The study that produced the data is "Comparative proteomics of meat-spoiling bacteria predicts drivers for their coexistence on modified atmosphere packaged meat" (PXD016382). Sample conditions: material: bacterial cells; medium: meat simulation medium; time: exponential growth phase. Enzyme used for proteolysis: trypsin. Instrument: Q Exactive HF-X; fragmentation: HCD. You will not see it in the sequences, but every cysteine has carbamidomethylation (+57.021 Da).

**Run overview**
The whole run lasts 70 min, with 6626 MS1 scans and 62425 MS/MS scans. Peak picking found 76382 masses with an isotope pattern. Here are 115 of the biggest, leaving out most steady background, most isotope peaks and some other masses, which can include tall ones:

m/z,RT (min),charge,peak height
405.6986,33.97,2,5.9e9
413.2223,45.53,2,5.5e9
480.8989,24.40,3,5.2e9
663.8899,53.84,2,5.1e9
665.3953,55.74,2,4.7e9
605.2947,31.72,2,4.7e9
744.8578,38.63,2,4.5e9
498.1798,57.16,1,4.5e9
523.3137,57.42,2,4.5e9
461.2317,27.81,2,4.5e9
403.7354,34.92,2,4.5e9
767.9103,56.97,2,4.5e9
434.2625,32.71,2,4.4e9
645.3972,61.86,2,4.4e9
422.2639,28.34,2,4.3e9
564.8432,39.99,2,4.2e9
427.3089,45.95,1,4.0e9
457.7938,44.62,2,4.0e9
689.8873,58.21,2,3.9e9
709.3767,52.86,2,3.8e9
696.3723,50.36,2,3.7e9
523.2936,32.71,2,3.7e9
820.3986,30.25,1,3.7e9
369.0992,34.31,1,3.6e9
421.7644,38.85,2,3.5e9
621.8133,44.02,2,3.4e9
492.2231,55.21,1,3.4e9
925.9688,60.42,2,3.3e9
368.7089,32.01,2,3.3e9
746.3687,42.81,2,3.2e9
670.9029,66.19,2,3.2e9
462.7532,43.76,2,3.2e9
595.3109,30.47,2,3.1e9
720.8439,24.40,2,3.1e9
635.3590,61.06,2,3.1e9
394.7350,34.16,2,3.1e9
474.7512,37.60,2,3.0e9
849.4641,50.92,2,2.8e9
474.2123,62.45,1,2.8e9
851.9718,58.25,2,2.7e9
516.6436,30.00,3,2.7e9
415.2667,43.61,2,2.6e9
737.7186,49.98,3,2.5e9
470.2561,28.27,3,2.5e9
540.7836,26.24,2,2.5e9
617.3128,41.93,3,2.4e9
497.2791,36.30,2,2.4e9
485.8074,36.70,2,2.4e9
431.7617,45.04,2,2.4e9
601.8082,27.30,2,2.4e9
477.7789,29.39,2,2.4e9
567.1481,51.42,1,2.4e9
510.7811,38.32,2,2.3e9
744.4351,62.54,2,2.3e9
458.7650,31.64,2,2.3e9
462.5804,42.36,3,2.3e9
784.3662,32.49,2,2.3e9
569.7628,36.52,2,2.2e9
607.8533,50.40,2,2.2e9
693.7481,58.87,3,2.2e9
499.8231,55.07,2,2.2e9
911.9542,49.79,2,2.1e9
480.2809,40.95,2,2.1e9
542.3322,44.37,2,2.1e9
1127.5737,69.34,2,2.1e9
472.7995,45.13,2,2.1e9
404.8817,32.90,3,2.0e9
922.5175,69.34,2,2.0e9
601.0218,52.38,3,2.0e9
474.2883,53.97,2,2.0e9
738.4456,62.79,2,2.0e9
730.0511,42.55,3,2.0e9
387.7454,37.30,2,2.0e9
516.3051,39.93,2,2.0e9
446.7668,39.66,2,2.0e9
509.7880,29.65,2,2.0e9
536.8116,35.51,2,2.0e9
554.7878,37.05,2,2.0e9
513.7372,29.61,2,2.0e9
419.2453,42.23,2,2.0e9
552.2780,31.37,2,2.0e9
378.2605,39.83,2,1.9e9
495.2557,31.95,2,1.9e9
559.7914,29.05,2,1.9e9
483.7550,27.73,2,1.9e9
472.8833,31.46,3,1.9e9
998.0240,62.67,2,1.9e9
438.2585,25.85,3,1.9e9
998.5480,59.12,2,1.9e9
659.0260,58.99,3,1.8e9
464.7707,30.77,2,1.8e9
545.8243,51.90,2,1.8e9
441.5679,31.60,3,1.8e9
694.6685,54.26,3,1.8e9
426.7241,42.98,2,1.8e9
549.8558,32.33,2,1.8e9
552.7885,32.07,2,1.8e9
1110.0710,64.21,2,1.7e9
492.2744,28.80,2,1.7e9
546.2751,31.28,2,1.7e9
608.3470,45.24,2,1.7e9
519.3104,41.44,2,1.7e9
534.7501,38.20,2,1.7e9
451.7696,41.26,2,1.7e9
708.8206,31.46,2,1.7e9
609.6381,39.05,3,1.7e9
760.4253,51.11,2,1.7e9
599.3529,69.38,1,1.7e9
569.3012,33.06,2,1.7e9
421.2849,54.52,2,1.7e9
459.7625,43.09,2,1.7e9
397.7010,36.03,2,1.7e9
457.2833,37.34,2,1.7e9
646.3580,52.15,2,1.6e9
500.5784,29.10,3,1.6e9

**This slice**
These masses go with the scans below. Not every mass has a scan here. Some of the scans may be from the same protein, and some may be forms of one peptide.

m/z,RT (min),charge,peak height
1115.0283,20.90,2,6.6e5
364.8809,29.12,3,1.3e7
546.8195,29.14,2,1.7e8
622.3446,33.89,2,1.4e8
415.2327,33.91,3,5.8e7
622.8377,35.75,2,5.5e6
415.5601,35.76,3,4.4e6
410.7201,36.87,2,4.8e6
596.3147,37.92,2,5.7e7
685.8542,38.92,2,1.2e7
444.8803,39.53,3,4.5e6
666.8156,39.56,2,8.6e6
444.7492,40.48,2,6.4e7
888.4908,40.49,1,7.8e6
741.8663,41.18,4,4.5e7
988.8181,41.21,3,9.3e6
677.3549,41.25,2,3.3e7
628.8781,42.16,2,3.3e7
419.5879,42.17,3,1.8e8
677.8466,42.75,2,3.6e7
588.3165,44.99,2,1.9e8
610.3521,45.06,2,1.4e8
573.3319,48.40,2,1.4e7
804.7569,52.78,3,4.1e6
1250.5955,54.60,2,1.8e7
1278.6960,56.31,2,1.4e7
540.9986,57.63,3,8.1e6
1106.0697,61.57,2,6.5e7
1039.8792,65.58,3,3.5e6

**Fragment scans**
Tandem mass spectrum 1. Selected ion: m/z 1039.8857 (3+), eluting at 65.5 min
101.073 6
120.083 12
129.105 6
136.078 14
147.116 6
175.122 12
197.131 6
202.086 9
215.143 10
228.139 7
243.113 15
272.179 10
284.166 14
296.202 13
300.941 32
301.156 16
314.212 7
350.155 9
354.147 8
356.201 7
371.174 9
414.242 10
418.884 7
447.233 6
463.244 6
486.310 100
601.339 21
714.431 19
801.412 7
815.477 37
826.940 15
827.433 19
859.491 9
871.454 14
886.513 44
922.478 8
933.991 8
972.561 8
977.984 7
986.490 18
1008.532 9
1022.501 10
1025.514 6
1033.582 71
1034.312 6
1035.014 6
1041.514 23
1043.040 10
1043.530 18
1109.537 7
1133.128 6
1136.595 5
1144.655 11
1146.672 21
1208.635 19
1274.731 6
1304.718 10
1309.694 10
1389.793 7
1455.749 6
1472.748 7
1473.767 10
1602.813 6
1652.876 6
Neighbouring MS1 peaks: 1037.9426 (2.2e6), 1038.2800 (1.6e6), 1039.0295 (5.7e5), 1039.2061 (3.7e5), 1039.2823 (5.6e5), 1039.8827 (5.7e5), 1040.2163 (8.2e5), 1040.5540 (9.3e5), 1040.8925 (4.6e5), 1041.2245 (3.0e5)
Peptide: STLLNQLTHAETYEQNQLFATLDPLTR
Certainty: 0.90
Source protein: GTPase HflX (hflX, A0AAW9JRV4)
Fragment annotation:
101.073 Imm-Q
120.083 Imm-F
136.078 Imm-Y
175.122 y1
197.131 int(TL-H2O)
215.143 int(TL)
228.139 int(LN)
243.113 int(NQ)
284.166 b3-H2O
356.201 int(LNQ)
371.174 int(QNQ)
486.310 y4
601.339 y5
714.431 y6
801.412 b14++
815.477 y7
886.513 y8
977.984 b17-NH3++
986.490 b17++
1033.582 y9
1043.040 b18++
1146.672 y10
1208.635 b11
1274.731 y11
1309.694 b12
1472.748 b13

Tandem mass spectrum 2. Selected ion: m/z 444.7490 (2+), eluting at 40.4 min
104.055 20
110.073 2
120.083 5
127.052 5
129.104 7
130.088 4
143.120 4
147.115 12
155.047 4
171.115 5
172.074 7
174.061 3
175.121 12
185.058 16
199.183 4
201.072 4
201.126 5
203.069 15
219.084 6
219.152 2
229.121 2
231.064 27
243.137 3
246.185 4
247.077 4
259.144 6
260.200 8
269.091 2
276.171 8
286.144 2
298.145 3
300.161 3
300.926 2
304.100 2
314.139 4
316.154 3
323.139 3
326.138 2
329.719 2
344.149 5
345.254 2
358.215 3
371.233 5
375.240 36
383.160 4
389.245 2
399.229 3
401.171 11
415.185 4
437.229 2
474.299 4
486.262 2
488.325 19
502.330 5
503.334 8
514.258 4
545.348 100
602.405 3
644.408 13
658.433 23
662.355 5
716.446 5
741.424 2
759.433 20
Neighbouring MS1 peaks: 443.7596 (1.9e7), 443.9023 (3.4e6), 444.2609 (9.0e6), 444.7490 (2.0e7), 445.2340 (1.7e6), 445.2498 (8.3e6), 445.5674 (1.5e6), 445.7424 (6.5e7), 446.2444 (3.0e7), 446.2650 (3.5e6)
Peptide: DDLGIVTR
Certainty: 0.99
Source protein: Bifunctional protein GlmU (glmU, A0AAW9JRB1)
Fragment annotation:
143.120 int(LG-CO)
171.115 int(LG)
175.121 y1
201.126 int(VT)
203.069 a2
229.121 int(DL)
231.064 b2
259.144 y2-NH3
276.171 y2
286.144 int(DLG)
316.154 a3
326.138 b3-H2O
329.719 y6++
344.149 b3
358.215 y3-NH3
371.233 int(GIVT)
375.240 y3
383.160 b4-H2O
399.229 int(DLGI)
401.171 b4
486.262 a5
488.325 y4
514.258 b5
545.348 y5
658.433 y6
Likely interfering peptide: MDGIEVVK (2+, m/z 445.74): y1 147.115, y2 246.185, b2 247.077, b3 304.100, y3 345.254, y4 474.299, y6 644.408, y7 759.433

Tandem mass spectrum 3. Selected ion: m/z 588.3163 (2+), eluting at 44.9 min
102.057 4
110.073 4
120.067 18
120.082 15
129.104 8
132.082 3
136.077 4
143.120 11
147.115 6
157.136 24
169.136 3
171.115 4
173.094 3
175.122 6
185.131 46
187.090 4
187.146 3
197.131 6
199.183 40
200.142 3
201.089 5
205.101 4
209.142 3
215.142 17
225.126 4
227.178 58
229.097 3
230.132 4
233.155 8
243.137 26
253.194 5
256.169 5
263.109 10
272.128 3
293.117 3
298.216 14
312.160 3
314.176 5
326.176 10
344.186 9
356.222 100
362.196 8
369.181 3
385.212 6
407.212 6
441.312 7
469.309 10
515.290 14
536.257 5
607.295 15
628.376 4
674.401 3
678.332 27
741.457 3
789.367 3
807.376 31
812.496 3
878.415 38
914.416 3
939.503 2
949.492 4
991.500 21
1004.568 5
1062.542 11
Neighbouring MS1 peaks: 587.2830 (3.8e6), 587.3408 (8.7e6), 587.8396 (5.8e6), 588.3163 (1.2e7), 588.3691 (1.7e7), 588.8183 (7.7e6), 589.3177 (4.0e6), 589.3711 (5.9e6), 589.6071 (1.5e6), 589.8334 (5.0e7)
Peptide: IALAEAAETMR
Certainty: 0.99
Source protein: Bifunctional protein GlmU (glmU, A0AAW9JRB1)
Fragment annotation:
102.057 Imm-E
157.136 a2
175.122 y1
185.131 b2
256.169 int(ALA)
272.128 int(AEA)
298.216 b3
314.176 int(LAE)
385.212 int(ALAE)
407.212 y3
536.257 y4
607.295 y5
678.332 y6
789.367 y7-H2O
807.376 y7
878.415 y8
991.500 y9
1062.542 y10

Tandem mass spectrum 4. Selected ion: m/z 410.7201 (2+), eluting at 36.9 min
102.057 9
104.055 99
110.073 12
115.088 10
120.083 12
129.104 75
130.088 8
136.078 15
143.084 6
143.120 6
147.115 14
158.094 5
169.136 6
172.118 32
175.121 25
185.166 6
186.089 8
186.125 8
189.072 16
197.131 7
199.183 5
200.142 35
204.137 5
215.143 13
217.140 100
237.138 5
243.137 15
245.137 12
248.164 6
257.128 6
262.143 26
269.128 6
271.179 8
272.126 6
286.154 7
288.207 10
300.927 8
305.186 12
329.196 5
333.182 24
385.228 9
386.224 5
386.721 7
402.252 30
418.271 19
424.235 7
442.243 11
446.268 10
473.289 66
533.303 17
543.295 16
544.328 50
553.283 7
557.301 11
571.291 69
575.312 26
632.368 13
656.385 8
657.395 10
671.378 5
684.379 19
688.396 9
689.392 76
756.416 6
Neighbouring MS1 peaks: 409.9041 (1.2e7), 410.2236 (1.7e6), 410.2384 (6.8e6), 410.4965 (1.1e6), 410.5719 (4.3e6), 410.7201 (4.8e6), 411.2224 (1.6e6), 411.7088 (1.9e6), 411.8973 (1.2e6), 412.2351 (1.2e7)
Peptide: no peptide assigned

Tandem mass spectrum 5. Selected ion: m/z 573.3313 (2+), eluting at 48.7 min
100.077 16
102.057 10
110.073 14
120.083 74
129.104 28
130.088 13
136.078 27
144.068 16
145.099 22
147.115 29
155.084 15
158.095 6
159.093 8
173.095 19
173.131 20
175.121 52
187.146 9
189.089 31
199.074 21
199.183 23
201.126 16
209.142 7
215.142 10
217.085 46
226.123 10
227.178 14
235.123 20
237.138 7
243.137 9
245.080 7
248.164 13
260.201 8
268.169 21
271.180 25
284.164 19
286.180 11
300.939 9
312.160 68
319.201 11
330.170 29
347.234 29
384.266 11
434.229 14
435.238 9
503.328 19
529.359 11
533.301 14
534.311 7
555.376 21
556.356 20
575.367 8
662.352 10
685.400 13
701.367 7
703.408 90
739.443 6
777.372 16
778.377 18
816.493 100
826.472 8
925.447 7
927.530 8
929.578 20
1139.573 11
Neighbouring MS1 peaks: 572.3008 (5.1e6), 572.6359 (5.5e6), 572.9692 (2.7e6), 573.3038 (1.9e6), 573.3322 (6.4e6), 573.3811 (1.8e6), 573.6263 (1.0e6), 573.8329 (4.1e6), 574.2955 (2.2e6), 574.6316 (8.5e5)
Peptide: DTIIEAGVSLK
Certainty: 0.99
Source protein: Bifunctional protein GlmU (glmU, A0AAW9JRB1)
Fragment annotation:
102.057 Imm-E
129.104 y1-H2O
130.088 y1-NH3
147.115 y1
173.131 int(SL-CO)
187.146 int(TI-CO)
189.089 a2
199.074 b2-H2O
199.183 int(II-CO)
201.126 int(SL)
215.142 int(TI)
217.085 b2
227.178 int(II)
243.137 int(IE)
260.201 y2
312.160 b3-H2O
330.170 b3
347.234 y3
503.328 y5
556.356 y6-H2O
685.400 y7-H2O
703.408 y7
816.493 y8
929.578 y9
Likely interfering peptide: ATAPHVTLFDEVDATK (3+, m/z 572.30): b2 173.095, y2 248.164, y3 319.201, y4 434.229, y5 533.301, y7 777.372

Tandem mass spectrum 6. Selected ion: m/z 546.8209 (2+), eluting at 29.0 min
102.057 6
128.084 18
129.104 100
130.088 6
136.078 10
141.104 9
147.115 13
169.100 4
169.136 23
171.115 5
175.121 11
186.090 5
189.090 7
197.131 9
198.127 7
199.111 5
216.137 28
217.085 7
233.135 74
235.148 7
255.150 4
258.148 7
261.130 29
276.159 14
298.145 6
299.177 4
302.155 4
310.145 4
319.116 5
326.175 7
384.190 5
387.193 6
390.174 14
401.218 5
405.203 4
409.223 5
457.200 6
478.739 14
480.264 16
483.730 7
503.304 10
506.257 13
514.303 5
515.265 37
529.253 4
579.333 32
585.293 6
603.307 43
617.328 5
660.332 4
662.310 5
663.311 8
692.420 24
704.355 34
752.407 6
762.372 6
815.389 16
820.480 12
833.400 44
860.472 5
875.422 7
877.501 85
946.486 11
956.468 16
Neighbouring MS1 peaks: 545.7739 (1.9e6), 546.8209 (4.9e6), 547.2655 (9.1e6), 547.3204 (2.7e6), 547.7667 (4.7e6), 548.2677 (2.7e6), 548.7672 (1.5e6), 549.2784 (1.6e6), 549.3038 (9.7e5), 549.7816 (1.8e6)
Peptide: SKGQIVAAYR
Certainty: 0.99
Source protein: Bifunctional protein GlmU (glmU, A0AAW9JRB1)
Fragment annotation:
136.078 Imm-Y
175.121 y1
198.127 b2-H2O
199.111 b2-NH3
216.137 b2
255.150 b3-H2O
299.177 int(GQI)
384.190 b4-NH3
401.218 b4
409.223 y3
480.264 y4
503.304 y9++
514.303 b5
579.333 y5
692.420 y6
820.480 y7
860.472 y8-NH3
877.501 y8
Likely interfering peptide: M(ox)LETPTEEK (2+, m/z 547.27): y1 147.115, b2 261.130, y2 276.159, b3 390.174, y3 405.203, y4 506.257, y5 603.307, y6 704.355, y7 833.400, y8 946.486

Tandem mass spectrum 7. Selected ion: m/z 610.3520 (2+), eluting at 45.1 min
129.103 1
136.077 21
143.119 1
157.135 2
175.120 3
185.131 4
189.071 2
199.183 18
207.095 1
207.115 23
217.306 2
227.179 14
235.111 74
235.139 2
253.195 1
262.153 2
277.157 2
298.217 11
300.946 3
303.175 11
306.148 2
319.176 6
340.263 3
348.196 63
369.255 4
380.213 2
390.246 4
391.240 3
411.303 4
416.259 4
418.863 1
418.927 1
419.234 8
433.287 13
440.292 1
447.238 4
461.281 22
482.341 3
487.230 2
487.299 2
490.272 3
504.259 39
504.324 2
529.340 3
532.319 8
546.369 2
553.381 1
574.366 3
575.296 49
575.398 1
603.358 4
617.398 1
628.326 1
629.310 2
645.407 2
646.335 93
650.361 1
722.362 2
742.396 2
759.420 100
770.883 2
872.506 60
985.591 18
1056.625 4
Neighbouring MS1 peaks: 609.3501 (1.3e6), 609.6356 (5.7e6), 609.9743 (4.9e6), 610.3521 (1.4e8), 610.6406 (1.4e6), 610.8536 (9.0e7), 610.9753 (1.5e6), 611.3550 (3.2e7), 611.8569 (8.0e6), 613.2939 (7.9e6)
Peptide: YAIILAAGQGSR
Certainty: 0.99
Source protein: Bifunctional protein GlmU (glmU, A0AAW9JRB1)
Fragment annotation:
136.077 Imm-Y
157.135 int(AI-CO)
175.120 y1
185.131 int(AI)
199.183 int(II-CO)
207.115 a2
227.179 int(II)
235.111 b2
262.153 y2
298.217 int(AII)
319.176 y3
340.263 int(IIL)
348.196 b3
369.255 int(ILAA)
380.213 y8++
411.303 int(AIIL)
433.287 a4
447.238 y4
461.281 b4
487.230 y5-NH3
504.259 y5
546.369 a5
574.366 b5
575.296 y6
628.326 y7-H2O
629.310 y7-NH3
645.407 b6
646.335 y7
742.396 y8-NH3
759.420 y8
872.506 y9
985.591 y10
1056.625 y11

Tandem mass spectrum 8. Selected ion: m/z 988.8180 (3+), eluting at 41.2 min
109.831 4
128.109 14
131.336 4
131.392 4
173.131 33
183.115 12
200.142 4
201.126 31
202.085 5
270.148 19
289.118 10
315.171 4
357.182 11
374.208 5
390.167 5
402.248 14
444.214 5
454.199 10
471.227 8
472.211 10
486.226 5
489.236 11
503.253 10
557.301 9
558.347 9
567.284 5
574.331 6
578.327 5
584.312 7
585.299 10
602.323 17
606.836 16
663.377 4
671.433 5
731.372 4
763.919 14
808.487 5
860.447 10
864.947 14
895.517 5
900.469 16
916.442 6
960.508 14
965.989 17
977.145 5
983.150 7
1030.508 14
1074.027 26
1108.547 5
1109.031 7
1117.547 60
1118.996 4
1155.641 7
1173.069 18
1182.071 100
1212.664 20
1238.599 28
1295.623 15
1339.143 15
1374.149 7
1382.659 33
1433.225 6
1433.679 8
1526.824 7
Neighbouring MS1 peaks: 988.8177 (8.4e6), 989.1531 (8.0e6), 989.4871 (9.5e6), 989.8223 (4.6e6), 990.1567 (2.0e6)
Peptide: VTSSNIESSEMASDSNIGPYSHLRPASK
Certainty: 0.99
Source protein: Bifunctional protein GlmU (glmU, A0AAW9JRB1)
Fragment annotation:
173.131 a2
183.115 b2-H2O
201.126 b2
202.085 int(SN)
270.148 b3-H2O
289.118 int(SSN)
315.171 int(SNI)
357.182 b4-H2O
390.167 int(TSSN)
444.214 int(SNIE)
471.227 b5-H2O
472.211 b5-NH3
489.236 b5
558.347 y5
574.331 a6
578.327 y10++
584.312 b6-H2O
585.299 b6-NH3
602.323 b6
606.836 y11++
663.377 y12++
671.433 y6
731.372 b7
763.919 y14++
808.487 y7
864.947 y16++
895.517 y8
900.469 y17++
965.989 y18++
983.150 p-NH3+++
1030.508 y19++
1074.027 y20++
1108.547 y21-H2O++
1109.031 y21-NH3++
1117.547 y21++
1155.641 y10
1173.069 y22-H2O++
1182.071 y22++
1212.664 y11
1238.599 y23++
1295.623 y24++
1339.143 y25++
1374.149 y26-NH3++
1382.659 y26++
1526.824 y14

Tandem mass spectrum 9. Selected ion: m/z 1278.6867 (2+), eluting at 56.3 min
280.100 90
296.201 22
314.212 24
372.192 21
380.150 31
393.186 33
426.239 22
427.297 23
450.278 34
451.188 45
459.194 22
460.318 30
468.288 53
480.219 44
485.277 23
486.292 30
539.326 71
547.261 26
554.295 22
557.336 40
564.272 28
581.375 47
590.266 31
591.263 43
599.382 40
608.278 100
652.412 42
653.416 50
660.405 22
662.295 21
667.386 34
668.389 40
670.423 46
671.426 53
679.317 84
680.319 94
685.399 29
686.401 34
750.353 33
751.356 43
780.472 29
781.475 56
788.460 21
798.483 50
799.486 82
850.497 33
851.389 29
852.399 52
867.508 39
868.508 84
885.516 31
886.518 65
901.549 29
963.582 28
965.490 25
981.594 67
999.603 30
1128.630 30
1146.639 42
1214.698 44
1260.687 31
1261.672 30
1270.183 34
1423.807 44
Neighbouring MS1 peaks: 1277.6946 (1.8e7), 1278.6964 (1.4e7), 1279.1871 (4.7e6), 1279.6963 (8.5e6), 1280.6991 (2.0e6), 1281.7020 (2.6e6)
Peptide: SEYALQAEQLGTGHAVLQAESLLK
Certainty: 0.90
Source protein: Bifunctional protein GlmU (glmU, A0AAW9JRB1)
Fragment annotation:
380.150 b3
451.188 b4
460.318 y4
564.272 b5
660.405 y6
788.460 y7
901.549 y8
1270.183 p-NH3++
1423.807 y14

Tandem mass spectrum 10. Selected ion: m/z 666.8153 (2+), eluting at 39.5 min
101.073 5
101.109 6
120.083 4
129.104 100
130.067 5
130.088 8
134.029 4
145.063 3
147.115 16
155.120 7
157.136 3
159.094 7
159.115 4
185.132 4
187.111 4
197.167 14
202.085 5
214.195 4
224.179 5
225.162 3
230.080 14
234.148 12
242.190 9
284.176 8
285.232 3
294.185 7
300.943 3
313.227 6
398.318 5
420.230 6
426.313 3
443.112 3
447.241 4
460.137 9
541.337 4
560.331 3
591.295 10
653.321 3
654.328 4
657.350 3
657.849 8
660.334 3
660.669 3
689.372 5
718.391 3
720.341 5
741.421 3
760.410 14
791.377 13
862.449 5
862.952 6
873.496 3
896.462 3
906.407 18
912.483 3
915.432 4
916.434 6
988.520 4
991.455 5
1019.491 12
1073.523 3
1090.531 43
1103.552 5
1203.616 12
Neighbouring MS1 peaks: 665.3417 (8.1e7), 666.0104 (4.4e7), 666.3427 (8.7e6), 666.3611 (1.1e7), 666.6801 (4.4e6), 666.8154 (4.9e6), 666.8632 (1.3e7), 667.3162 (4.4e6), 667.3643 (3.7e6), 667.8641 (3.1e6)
Peptide: NDDDIAELYHK
Certainty: 0.99
Source protein: GTPase HflX (hflX, A0AAW9JRV4)
Fragment annotation:
101.109 Imm-K
129.104 y1-H2O
130.088 y1-NH3
147.115 y1
202.085 a2
230.080 b2
284.176 y2
443.112 b4-NH3
447.241 y3
460.137 b4
560.331 y4
689.372 y5
760.410 y6
873.496 y7
988.520 y8
1103.552 y9
Likely interfering peptide: KIALDAEGNWSK (2+, m/z 666.36): y2 234.148, b2 242.190, b3 313.227, y3 420.230, b4 426.313, y5 591.295, y6 720.341, b7 741.421, y7 791.377, y8 906.407, y9 1019.491, y10 1090.531, y11 1203.616

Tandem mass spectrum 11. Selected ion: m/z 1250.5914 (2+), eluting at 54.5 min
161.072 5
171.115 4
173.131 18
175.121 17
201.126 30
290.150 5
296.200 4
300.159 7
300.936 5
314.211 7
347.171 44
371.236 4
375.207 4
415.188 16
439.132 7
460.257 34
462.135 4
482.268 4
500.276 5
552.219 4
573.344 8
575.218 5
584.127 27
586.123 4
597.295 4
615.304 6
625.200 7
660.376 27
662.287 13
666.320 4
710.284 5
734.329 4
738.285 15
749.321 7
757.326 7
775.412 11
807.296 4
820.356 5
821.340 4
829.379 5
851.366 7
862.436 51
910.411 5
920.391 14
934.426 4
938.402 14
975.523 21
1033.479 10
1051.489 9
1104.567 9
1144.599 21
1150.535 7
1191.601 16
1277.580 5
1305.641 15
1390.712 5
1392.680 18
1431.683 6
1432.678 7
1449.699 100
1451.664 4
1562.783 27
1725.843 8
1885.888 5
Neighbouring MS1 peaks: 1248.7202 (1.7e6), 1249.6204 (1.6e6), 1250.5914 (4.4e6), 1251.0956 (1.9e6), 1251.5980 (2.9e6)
Peptide: TVIGEDCYIGSNSEISDSILGDR
Certainty: 0.99
Source protein: Bifunctional protein GlmU (glmU, A0AAW9JRB1)
Fragment annotation:
171.115 int(IG)
173.131 a2
175.121 y1
201.126 b2
290.150 y2
296.200 b3-H2O
300.159 int(IGE)
314.211 b3
347.171 y3
371.236 b4
415.188 int(IGED)
439.132 int(DCY)
460.257 y4
462.135 int(GEDC)
482.268 b5-H2O
500.276 b5
552.219 int(DCYI)
573.344 y5
597.295 b6-H2O
615.304 b6
660.376 y6
757.326 b7-H2O
862.436 y8
910.411 a8
920.391 b8-H2O
938.402 b8
975.523 y9
1033.479 b9-H2O
1051.489 b9
1104.567 y10
1150.535 y21++
1191.601 y11
1305.641 y12
1392.680 y13
1431.683 y14-H2O
1432.678 y14-NH3
1449.699 y14
1562.783 y15
1725.843 y16
1885.888 y17

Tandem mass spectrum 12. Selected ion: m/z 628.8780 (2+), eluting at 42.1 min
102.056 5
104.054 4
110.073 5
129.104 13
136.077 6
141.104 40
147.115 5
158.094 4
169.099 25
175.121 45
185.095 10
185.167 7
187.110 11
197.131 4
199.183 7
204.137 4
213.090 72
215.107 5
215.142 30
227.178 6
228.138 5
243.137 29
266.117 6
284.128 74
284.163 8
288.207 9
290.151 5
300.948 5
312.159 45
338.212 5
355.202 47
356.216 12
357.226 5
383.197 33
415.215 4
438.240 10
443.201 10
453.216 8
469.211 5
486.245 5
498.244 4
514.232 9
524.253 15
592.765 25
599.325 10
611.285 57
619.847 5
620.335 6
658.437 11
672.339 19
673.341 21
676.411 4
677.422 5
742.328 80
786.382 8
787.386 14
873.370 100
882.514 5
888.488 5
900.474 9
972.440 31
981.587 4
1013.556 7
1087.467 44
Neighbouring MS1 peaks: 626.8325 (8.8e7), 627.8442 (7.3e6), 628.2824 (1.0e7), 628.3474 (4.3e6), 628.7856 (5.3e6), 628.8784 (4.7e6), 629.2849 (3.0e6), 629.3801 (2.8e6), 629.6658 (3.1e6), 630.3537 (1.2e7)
Compared with scan 2, the neutral mass is about 368.26 Da heavier. Shared peaks include scan 2's y1 and y6. Shifted by that mass: that scan's b2 to 599.325 (b5 here), b5 to 882.514 (b8 here).
Peptide: VLRDDLGIVTR
Certainty: 0.90
Source protein: Bifunctional protein GlmU (glmU, A0AAW9JRB1)
Fragment annotation:
158.094 y1-NH3
175.121 y1
185.167 a2
357.226 y3-H2O
599.325 b5
658.437 y6
882.514 b8
888.488 y8
981.587 b9
Likely interfering peptide: APDVMMSAYDR (2+, m/z 628.28): b2 169.099, b3 284.128, y2 290.151, b4 383.197, y3 453.216, y4 524.253, y5 611.285, y6 742.328, y7 873.370, y8 972.440, y9 1087.467

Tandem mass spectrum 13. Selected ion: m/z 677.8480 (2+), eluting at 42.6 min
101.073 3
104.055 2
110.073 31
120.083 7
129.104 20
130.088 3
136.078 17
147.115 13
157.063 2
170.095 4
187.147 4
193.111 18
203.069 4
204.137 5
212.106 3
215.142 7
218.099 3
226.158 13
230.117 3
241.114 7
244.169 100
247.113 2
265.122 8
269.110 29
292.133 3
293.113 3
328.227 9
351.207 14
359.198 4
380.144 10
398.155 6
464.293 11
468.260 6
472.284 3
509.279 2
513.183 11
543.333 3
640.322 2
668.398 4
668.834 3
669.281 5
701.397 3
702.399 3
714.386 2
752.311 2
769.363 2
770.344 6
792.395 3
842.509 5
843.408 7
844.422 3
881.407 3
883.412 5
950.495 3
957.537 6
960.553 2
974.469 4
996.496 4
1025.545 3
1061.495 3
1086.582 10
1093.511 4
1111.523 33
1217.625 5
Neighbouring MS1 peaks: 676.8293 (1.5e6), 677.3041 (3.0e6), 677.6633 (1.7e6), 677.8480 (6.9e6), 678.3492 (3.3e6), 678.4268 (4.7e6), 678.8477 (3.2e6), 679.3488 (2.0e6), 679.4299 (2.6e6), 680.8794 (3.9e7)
Peptide: HMEN(deam)GVTLLDPK
Certainty: 0.99
Source protein: Bifunctional protein GlmU (glmU, A0AAW9JRB1)
Fragment annotation:
104.055 Imm-M
110.073 Imm-H
129.104 y1-H2O
130.088 y1-NH3
147.115 y1
187.147 int(TL-CO)
215.142 int(TL)
226.158 y2-H2O
241.114 a2
244.169 y2
269.110 b2
328.227 int(TLL)
359.198 y3
380.144 b3-H2O
398.155 b3
472.284 y4
513.183 b4
669.281 b6
752.311 b7-H2O
842.509 y8
883.412 b8
957.537 y9
996.496 b9
1086.582 y10
1093.511 b10-H2O
1111.523 b10
1217.625 y11

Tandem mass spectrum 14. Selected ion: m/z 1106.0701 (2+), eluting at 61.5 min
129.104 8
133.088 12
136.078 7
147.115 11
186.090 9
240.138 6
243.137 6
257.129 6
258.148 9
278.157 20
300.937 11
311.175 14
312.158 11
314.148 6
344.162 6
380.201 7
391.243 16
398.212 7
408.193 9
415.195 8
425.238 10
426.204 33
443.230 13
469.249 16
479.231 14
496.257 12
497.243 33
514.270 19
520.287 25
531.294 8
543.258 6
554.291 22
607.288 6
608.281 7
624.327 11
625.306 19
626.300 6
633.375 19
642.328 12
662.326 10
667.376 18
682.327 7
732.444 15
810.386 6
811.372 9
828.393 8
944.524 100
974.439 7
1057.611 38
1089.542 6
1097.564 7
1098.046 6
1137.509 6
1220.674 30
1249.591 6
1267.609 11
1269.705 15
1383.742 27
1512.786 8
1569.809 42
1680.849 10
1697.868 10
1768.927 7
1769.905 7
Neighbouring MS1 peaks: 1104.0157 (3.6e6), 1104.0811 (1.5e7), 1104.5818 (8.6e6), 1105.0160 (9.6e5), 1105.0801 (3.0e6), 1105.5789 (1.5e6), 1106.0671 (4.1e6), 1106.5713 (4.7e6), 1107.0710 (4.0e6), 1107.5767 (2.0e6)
Peptide: VGTANAQGEYYLPDVIEIMK
Certainty: 0.99
Source protein: Bifunctional protein GlmU (glmU, A0AAW9JRB1)
Fragment annotation:
129.104 a2
136.078 Imm-Y
147.115 y1
186.090 int(AN)
240.138 b3-H2O
243.137 int(IE)
257.129 int(ANA)
258.148 b3
278.157 y2
311.175 b4-H2O
312.158 int(PDV)
314.148 int(NAQ)
344.162 int(GTAN)
391.243 y3
426.204 b5-NH3
443.230 b5
496.257 b6-H2O
497.243 b6-NH3
514.270 b6
520.287 y4
554.291 int(PDVIE)
625.306 b7-NH3
633.375 y5
642.328 b7
667.376 int(PDVIEI)
682.327 b8-NH3
732.444 y6
810.386 b9-H2O
811.372 b9-NH3
828.393 b9
944.524 y8
974.439 b10-NH3
1057.611 y9
1097.564 p-NH3++
1137.509 b11-NH3
1220.674 y10
1249.591 b12-H2O
1267.609 b12
1383.742 y11
1512.786 y12
1569.809 y13
1680.849 y14-NH3
1697.868 y14

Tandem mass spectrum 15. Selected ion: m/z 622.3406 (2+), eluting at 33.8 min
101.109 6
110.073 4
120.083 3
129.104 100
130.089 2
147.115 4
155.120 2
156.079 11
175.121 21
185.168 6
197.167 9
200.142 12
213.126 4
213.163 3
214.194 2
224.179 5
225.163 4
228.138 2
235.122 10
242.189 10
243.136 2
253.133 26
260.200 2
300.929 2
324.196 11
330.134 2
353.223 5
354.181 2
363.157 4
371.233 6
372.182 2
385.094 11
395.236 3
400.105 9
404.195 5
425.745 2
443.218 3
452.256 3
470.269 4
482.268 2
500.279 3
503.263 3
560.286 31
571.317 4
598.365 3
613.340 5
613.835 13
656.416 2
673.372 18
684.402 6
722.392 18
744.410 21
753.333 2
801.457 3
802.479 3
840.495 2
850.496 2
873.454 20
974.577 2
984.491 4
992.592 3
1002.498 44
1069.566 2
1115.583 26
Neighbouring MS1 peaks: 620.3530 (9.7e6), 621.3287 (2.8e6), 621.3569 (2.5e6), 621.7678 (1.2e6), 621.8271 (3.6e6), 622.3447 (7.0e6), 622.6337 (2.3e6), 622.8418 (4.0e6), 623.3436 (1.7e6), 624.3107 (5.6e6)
Peptide: KLEEALGVNDR
Certainty: 0.90
Source protein: Bifunctional protein GlmU (glmU, A0AAW9JRB1)
Fragment annotation:
101.109 a1
175.121 y1
214.194 a2
224.179 b2-H2O
225.163 b2-NH3
242.189 b2
243.136 int(LE)
330.134 int(EEA)
353.223 b3-H2O
371.233 b3
372.182 int(LEE)
404.195 y3
443.218 int(LEEA)
482.268 b4-H2O
500.279 b4
503.263 y4
560.286 y5
571.317 b5
613.340 p-H2O++
613.835 p-NH3++
673.372 y6
684.402 b6
744.410 y7
840.495 b8
873.454 y8
984.491 y9-H2O
1002.498 y9
1069.566 b10
1115.583 y10

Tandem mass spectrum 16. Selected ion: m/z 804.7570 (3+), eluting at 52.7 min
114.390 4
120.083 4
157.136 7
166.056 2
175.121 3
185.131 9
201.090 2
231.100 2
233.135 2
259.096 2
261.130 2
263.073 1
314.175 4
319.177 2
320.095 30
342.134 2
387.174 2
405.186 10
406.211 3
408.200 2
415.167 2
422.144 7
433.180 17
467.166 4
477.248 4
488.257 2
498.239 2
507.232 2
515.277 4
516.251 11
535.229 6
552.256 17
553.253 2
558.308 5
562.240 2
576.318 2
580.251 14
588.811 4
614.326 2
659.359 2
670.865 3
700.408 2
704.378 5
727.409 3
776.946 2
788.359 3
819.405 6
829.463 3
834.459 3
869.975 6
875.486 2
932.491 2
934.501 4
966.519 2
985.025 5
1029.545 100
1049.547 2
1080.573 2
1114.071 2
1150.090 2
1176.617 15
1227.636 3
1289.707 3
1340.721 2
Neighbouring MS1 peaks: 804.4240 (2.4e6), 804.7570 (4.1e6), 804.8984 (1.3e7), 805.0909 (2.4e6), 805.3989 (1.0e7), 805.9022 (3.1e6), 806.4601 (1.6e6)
Peptide: LAEETEADVIIFNHGLTPGQTR as its M+1 isotope
Certainty: 0.99
Source protein: GTPase HflX (hflX, A0AAW9JRV4)
Fragment annotation:
120.083 Imm-F
157.136 a2
175.121 y1
185.131 b2
314.175 b3
558.308 y5
614.326 y11++
659.359 y6
670.865 y12++
727.409 y13++
776.946 y14++
829.463 y8
834.459 y15++
869.975 y16++
934.501 y17++
966.519 y9
985.025 y18++
1049.547 y19++
1080.573 y10
1114.071 y20++
1227.636 y11
1340.721 y12

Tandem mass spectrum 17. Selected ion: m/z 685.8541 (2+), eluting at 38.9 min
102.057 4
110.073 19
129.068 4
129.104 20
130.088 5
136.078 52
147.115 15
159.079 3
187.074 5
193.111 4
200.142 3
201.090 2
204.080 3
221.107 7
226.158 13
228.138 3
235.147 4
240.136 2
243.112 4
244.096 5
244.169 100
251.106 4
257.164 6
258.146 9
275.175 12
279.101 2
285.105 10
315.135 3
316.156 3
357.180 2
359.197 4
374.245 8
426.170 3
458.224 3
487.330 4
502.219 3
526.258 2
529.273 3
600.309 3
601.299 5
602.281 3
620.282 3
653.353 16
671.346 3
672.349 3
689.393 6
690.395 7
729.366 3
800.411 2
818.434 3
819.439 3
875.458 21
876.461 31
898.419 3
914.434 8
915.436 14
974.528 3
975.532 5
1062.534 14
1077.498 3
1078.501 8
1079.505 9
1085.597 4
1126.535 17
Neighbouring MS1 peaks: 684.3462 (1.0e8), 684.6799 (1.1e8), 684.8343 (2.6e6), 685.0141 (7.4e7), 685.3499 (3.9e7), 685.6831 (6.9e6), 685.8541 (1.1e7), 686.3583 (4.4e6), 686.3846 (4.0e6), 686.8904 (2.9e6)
Peptide: HM(ox)ENGVTLLDPK as its M+1 isotope
Certainty: 0.75
Could also be: another sequence or form, 0.25
Source protein: Bifunctional protein GlmU (glmU, A0AAW9JRB1), if the peptide is right
Fragment annotation:
102.057 Imm-E
110.073 Imm-H
129.104 y1-H2O
130.088 y1-NH3
147.115 y1
221.107 b2-CH4SO
226.158 y2-H2O
240.136 int(GVT-H2O)
244.169 y2
258.146 int(GVT)
285.105 b2
359.197 y3
653.353 p-CH4SO++
898.419 b8
1062.534 b10-CH4SO
1085.597 y10
1126.535 b10

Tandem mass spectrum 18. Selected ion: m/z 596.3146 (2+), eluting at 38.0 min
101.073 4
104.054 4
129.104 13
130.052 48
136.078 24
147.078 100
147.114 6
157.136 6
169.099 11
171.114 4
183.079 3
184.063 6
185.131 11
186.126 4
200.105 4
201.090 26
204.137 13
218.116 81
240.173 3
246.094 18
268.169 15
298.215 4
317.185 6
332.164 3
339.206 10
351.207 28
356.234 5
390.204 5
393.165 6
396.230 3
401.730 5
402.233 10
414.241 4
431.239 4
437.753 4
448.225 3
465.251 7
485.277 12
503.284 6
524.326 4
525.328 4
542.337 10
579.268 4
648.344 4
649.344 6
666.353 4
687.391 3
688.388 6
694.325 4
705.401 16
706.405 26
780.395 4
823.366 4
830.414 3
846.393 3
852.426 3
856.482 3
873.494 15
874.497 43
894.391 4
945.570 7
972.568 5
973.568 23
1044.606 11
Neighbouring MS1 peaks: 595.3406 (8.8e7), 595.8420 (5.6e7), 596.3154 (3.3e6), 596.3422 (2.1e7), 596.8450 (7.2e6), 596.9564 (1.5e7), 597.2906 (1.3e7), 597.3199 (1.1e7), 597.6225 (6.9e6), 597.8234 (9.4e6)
Against scan 3, this peptide measures about 16.00 Da heavier. Recurring here: that scan's b2 and b3. Shifted by that mass: scan 3's y6 to 694.325, y7 to 823.366, y8 to 894.391.
Peptide: IALAEAAETM(ox)R
Certainty: 0.90
Source protein: Bifunctional protein GlmU (glmU, A0AAW9JRB1)
Fragment annotation:
104.054 Imm-M
157.136 a2
185.131 b2
298.215 b3
694.325 y6
823.366 y7
894.391 y8
Likely interfering peptide: KQVSVYPAVAQ (2+, m/z 595.34): y1 147.078, y2 218.116, y3 317.185, b3 356.234, y5 485.277, b5 542.337, y6 648.344, b6 705.401, b8 873.494

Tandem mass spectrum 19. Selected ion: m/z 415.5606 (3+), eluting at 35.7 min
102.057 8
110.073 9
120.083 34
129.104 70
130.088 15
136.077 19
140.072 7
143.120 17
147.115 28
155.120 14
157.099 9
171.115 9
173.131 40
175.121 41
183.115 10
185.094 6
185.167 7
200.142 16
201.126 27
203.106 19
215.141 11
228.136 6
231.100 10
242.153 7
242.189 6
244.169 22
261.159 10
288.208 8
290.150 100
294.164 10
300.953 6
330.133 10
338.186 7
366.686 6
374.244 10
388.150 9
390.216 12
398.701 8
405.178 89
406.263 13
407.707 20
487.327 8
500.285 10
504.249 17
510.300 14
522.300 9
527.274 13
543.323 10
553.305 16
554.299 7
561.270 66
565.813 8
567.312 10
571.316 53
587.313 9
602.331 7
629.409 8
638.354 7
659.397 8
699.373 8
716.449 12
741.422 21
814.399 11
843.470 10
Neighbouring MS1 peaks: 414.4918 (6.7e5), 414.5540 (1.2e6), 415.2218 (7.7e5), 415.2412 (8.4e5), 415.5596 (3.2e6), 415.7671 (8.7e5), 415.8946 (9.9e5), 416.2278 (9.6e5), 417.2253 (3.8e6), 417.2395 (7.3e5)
Relative to scan 15, this peptide measures about 0.99 Da heavier. Shared peaks include that scan's b2, b5 and y1. Shifted by that mass: scan 15's y3 to 405.178, y4 to 504.249, y5 to 561.270.
Peptide: KLEEALGVN(deam)DR
Certainty: 0.99
Source protein: Bifunctional protein GlmU (glmU, A0AAW9JRB1)
Fragment annotation:
102.057 Imm-E
175.121 y1
242.153 int(ALG)
242.189 b2
290.150 y2
330.133 int(EEA)
388.150 y3-NH3
405.178 y3
504.249 y4
543.323 a5
553.305 b5-H2O
561.270 y5
571.316 b5
741.422 b7

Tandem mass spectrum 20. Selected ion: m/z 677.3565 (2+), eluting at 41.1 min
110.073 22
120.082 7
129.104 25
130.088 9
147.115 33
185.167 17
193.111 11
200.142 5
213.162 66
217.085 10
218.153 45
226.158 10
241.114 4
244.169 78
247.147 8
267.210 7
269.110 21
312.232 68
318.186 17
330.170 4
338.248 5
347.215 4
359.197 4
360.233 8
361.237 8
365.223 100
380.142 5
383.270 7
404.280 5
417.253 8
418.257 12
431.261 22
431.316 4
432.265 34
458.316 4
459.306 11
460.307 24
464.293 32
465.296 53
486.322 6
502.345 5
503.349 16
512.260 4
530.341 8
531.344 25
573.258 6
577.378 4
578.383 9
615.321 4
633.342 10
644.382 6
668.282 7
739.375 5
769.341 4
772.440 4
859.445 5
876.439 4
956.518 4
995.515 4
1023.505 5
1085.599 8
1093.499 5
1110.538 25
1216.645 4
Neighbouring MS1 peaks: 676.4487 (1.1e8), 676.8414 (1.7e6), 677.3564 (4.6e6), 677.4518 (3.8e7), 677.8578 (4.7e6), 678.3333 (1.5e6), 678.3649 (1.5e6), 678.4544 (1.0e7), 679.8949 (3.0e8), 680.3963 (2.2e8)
Compared with scan 13, the neutral mass is about 0.98 Da lighter. The peaks in common include that scan's b2, y1, y2 and y3. Shifted by that mass: that scan's b9 to 995.515, b10 to 1110.538, y10 to 1085.599, y11 to 1216.645.
Peptide: HMENGVTLLDPK
Certainty: 0.99
Source protein: Bifunctional protein GlmU (glmU, A0AAW9JRB1)
Fragment annotation:
110.073 Imm-H
129.104 y1-H2O
130.088 y1-NH3
147.115 y1
226.158 y2-H2O
241.114 a2
244.169 y2
269.110 b2
359.197 y3
380.142 b3-H2O
769.341 b7
995.515 b9
1085.599 y10
1110.538 b10
1216.645 y11

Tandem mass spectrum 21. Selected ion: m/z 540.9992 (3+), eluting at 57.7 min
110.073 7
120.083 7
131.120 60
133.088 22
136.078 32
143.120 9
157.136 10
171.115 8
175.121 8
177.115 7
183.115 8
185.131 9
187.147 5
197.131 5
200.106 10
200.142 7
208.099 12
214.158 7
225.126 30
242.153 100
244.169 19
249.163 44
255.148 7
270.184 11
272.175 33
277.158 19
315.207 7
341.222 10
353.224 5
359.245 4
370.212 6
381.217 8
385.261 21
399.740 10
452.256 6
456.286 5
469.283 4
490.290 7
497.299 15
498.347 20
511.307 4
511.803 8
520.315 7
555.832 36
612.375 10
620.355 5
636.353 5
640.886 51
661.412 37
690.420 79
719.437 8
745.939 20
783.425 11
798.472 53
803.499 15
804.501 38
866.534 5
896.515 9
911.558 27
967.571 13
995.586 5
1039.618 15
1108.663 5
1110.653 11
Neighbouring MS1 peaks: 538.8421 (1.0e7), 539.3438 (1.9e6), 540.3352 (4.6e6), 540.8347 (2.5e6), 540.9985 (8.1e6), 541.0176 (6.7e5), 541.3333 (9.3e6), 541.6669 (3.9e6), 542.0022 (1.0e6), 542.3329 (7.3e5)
Peptide: LQVGLAQLHYLLPR
Certainty: 0.99
Source protein: GTPase HflX (hflX, A0AAW9JRV4)
Fragment annotation:
110.073 Imm-H
136.078 Imm-Y
143.120 int(GL-CO)
157.136 int(LA-CO)
171.115 int(GL)
175.121 y1
185.131 int(LA)
200.106 int(AQ)
214.158 a2
225.126 b2-NH3
242.153 b2
249.163 int(YL-CO)
255.148 y2-NH3
270.184 int(VGL)
272.175 y2
277.158 int(YL)
341.222 b3
370.212 int(GLAQ)
381.217 b4-NH3
385.261 y3
399.740 y6++
456.286 y7++
498.347 y4
511.803 y8-NH3++
520.315 y8++
555.832 y9++
612.375 y10++
640.886 y11++
661.412 y5
690.420 y12++
745.939 y13-NH3++
798.472 y6
911.558 y7
1039.618 y8
1110.653 y9

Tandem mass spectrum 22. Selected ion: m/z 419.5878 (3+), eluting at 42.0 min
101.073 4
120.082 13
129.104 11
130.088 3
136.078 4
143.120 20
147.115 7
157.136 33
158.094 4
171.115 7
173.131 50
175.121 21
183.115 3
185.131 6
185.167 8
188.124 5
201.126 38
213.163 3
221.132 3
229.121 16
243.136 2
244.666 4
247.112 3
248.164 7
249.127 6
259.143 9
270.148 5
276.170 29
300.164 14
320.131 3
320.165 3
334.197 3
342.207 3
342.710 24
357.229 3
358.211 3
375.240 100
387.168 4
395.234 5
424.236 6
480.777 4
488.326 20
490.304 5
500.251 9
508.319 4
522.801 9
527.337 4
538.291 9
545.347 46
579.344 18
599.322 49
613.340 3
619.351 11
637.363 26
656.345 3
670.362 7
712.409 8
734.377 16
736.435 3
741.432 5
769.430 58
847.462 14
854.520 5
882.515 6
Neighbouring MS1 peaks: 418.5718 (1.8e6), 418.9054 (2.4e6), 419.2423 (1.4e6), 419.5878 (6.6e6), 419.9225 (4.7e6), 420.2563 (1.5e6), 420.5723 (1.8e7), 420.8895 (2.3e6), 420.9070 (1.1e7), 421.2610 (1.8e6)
The same neutral mass as scan 12, at another charge and at about the same time. Shared peaks include that scan's b5, b8 and y1.
Peptide: VLRDDLGIVTR
Certainty: 0.99
Source protein: Bifunctional protein GlmU (glmU, A0AAW9JRB1)
Fragment annotation:
143.120 int(LG-CO)
158.094 y1-NH3
171.115 int(LG)
175.121 y1
185.167 a2
188.124 y3++
213.163 b2
229.121 int(DL)
244.666 y4++
259.143 y2-NH3
276.170 y2
300.164 b5++
357.229 y3-H2O
358.211 y3-NH3
375.240 y3
387.168 int(RDD)
488.326 y4
500.251 int(LRDD)
522.801 y9++
527.337 y5-H2O
545.347 y5
579.344 y10++
599.322 b5
712.409 b6
741.432 a7
769.430 b7
854.520 a8
882.515 b8
Likely interfering peptide: TVELFTK (2+, m/z 419.25): y1 147.115, b2 201.126, y2 248.164, y3 395.234, y4 508.319, y5 637.363, y6 736.435

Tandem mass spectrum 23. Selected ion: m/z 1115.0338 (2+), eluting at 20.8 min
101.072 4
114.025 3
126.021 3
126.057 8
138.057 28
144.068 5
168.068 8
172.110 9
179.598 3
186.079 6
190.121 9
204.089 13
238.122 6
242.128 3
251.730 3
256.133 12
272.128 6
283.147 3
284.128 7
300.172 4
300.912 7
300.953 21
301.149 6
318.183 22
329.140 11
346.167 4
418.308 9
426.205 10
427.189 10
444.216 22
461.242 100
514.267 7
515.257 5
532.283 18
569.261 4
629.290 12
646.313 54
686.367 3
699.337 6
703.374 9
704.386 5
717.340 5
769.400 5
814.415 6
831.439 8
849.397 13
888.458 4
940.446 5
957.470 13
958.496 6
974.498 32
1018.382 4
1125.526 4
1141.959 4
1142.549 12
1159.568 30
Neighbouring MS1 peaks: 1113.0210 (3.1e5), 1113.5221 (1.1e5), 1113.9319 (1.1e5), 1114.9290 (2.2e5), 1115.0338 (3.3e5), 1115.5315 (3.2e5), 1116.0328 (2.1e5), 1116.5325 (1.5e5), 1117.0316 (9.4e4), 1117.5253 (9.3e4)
Peptide: no confident match

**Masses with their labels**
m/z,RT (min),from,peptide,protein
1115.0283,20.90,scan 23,unlabelled,-
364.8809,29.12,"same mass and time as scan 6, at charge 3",SKGQIVAAYR,glmU
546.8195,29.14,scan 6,SKGQIVAAYR,glmU
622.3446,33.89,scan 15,KLEEALGVNDR,glmU
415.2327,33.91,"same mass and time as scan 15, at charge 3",KLEEALGVNDR,glmU
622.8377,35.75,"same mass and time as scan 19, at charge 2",KLEEALGVN(deam)DR,glmU
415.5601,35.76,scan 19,KLEEALGVN(deam)DR,glmU
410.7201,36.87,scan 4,unlabelled,-
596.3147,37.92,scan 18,IALAEAAETM(ox)R,glmU
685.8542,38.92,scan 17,HM(ox)ENGVTLLDPK as its M+1 isotope (uncertain),"glmU, if the peptide is right"
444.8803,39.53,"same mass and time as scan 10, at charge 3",NDDDIAELYHK,hflX
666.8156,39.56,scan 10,NDDDIAELYHK,hflX
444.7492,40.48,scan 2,DDLGIVTR,glmU
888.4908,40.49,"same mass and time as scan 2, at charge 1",DDLGIVTR,glmU
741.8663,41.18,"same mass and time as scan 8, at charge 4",VTSSNIESSEMASDSNIGPYSHLRPASK,glmU
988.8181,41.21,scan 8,VTSSNIESSEMASDSNIGPYSHLRPASK,glmU
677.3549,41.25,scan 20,HMENGVTLLDPK,glmU
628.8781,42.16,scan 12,VLRDDLGIVTR,glmU
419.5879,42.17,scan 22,VLRDDLGIVTR,glmU
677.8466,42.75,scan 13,HMEN(deam)GVTLLDPK,glmU
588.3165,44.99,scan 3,IALAEAAETMR,glmU
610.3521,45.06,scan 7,YAIILAAGQGSR,glmU
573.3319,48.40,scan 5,DTIIEAGVSLK,glmU
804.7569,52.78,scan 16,LAEETEADVIIFNHGLTPGQTR as its M+1 isotope,hflX
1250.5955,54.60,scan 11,TVIGEDCYIGSNSEISDSILGDR,glmU
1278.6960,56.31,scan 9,SEYALQAEQLGTGHAVLQAESLLK,glmU
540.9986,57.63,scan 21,LQVGLAQLHYLLPR,hflX
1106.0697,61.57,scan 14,VGTANAQGEYYLPDVIEIMK,glmU
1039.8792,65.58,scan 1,STLLNQLTHAETYEQNQLFATLDPLTR,hflX

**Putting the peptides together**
- Scans 1, 10, 16 and 21: 4 peptides of GTPase HflX (hflX, A0AAW9JRV4). These scans cover residues 70-91, 123-136, 212-238 and 341-351 of its 415 residues.
- Scans 2, 3, 5, 6, 7, 8, 9, 11, 12, 13, 14, 15, 18, 19, 20 and 22: 12 peptides of Bifunctional protein GlmU (glmU, A0AAW9JRB1). These scans cover residues 5-16, 68-91, 142-152, 188-217, 220-241, 248-259, 272-282, 285-307 and 310-337 of its 455 residues. Scan 17 may belong here too.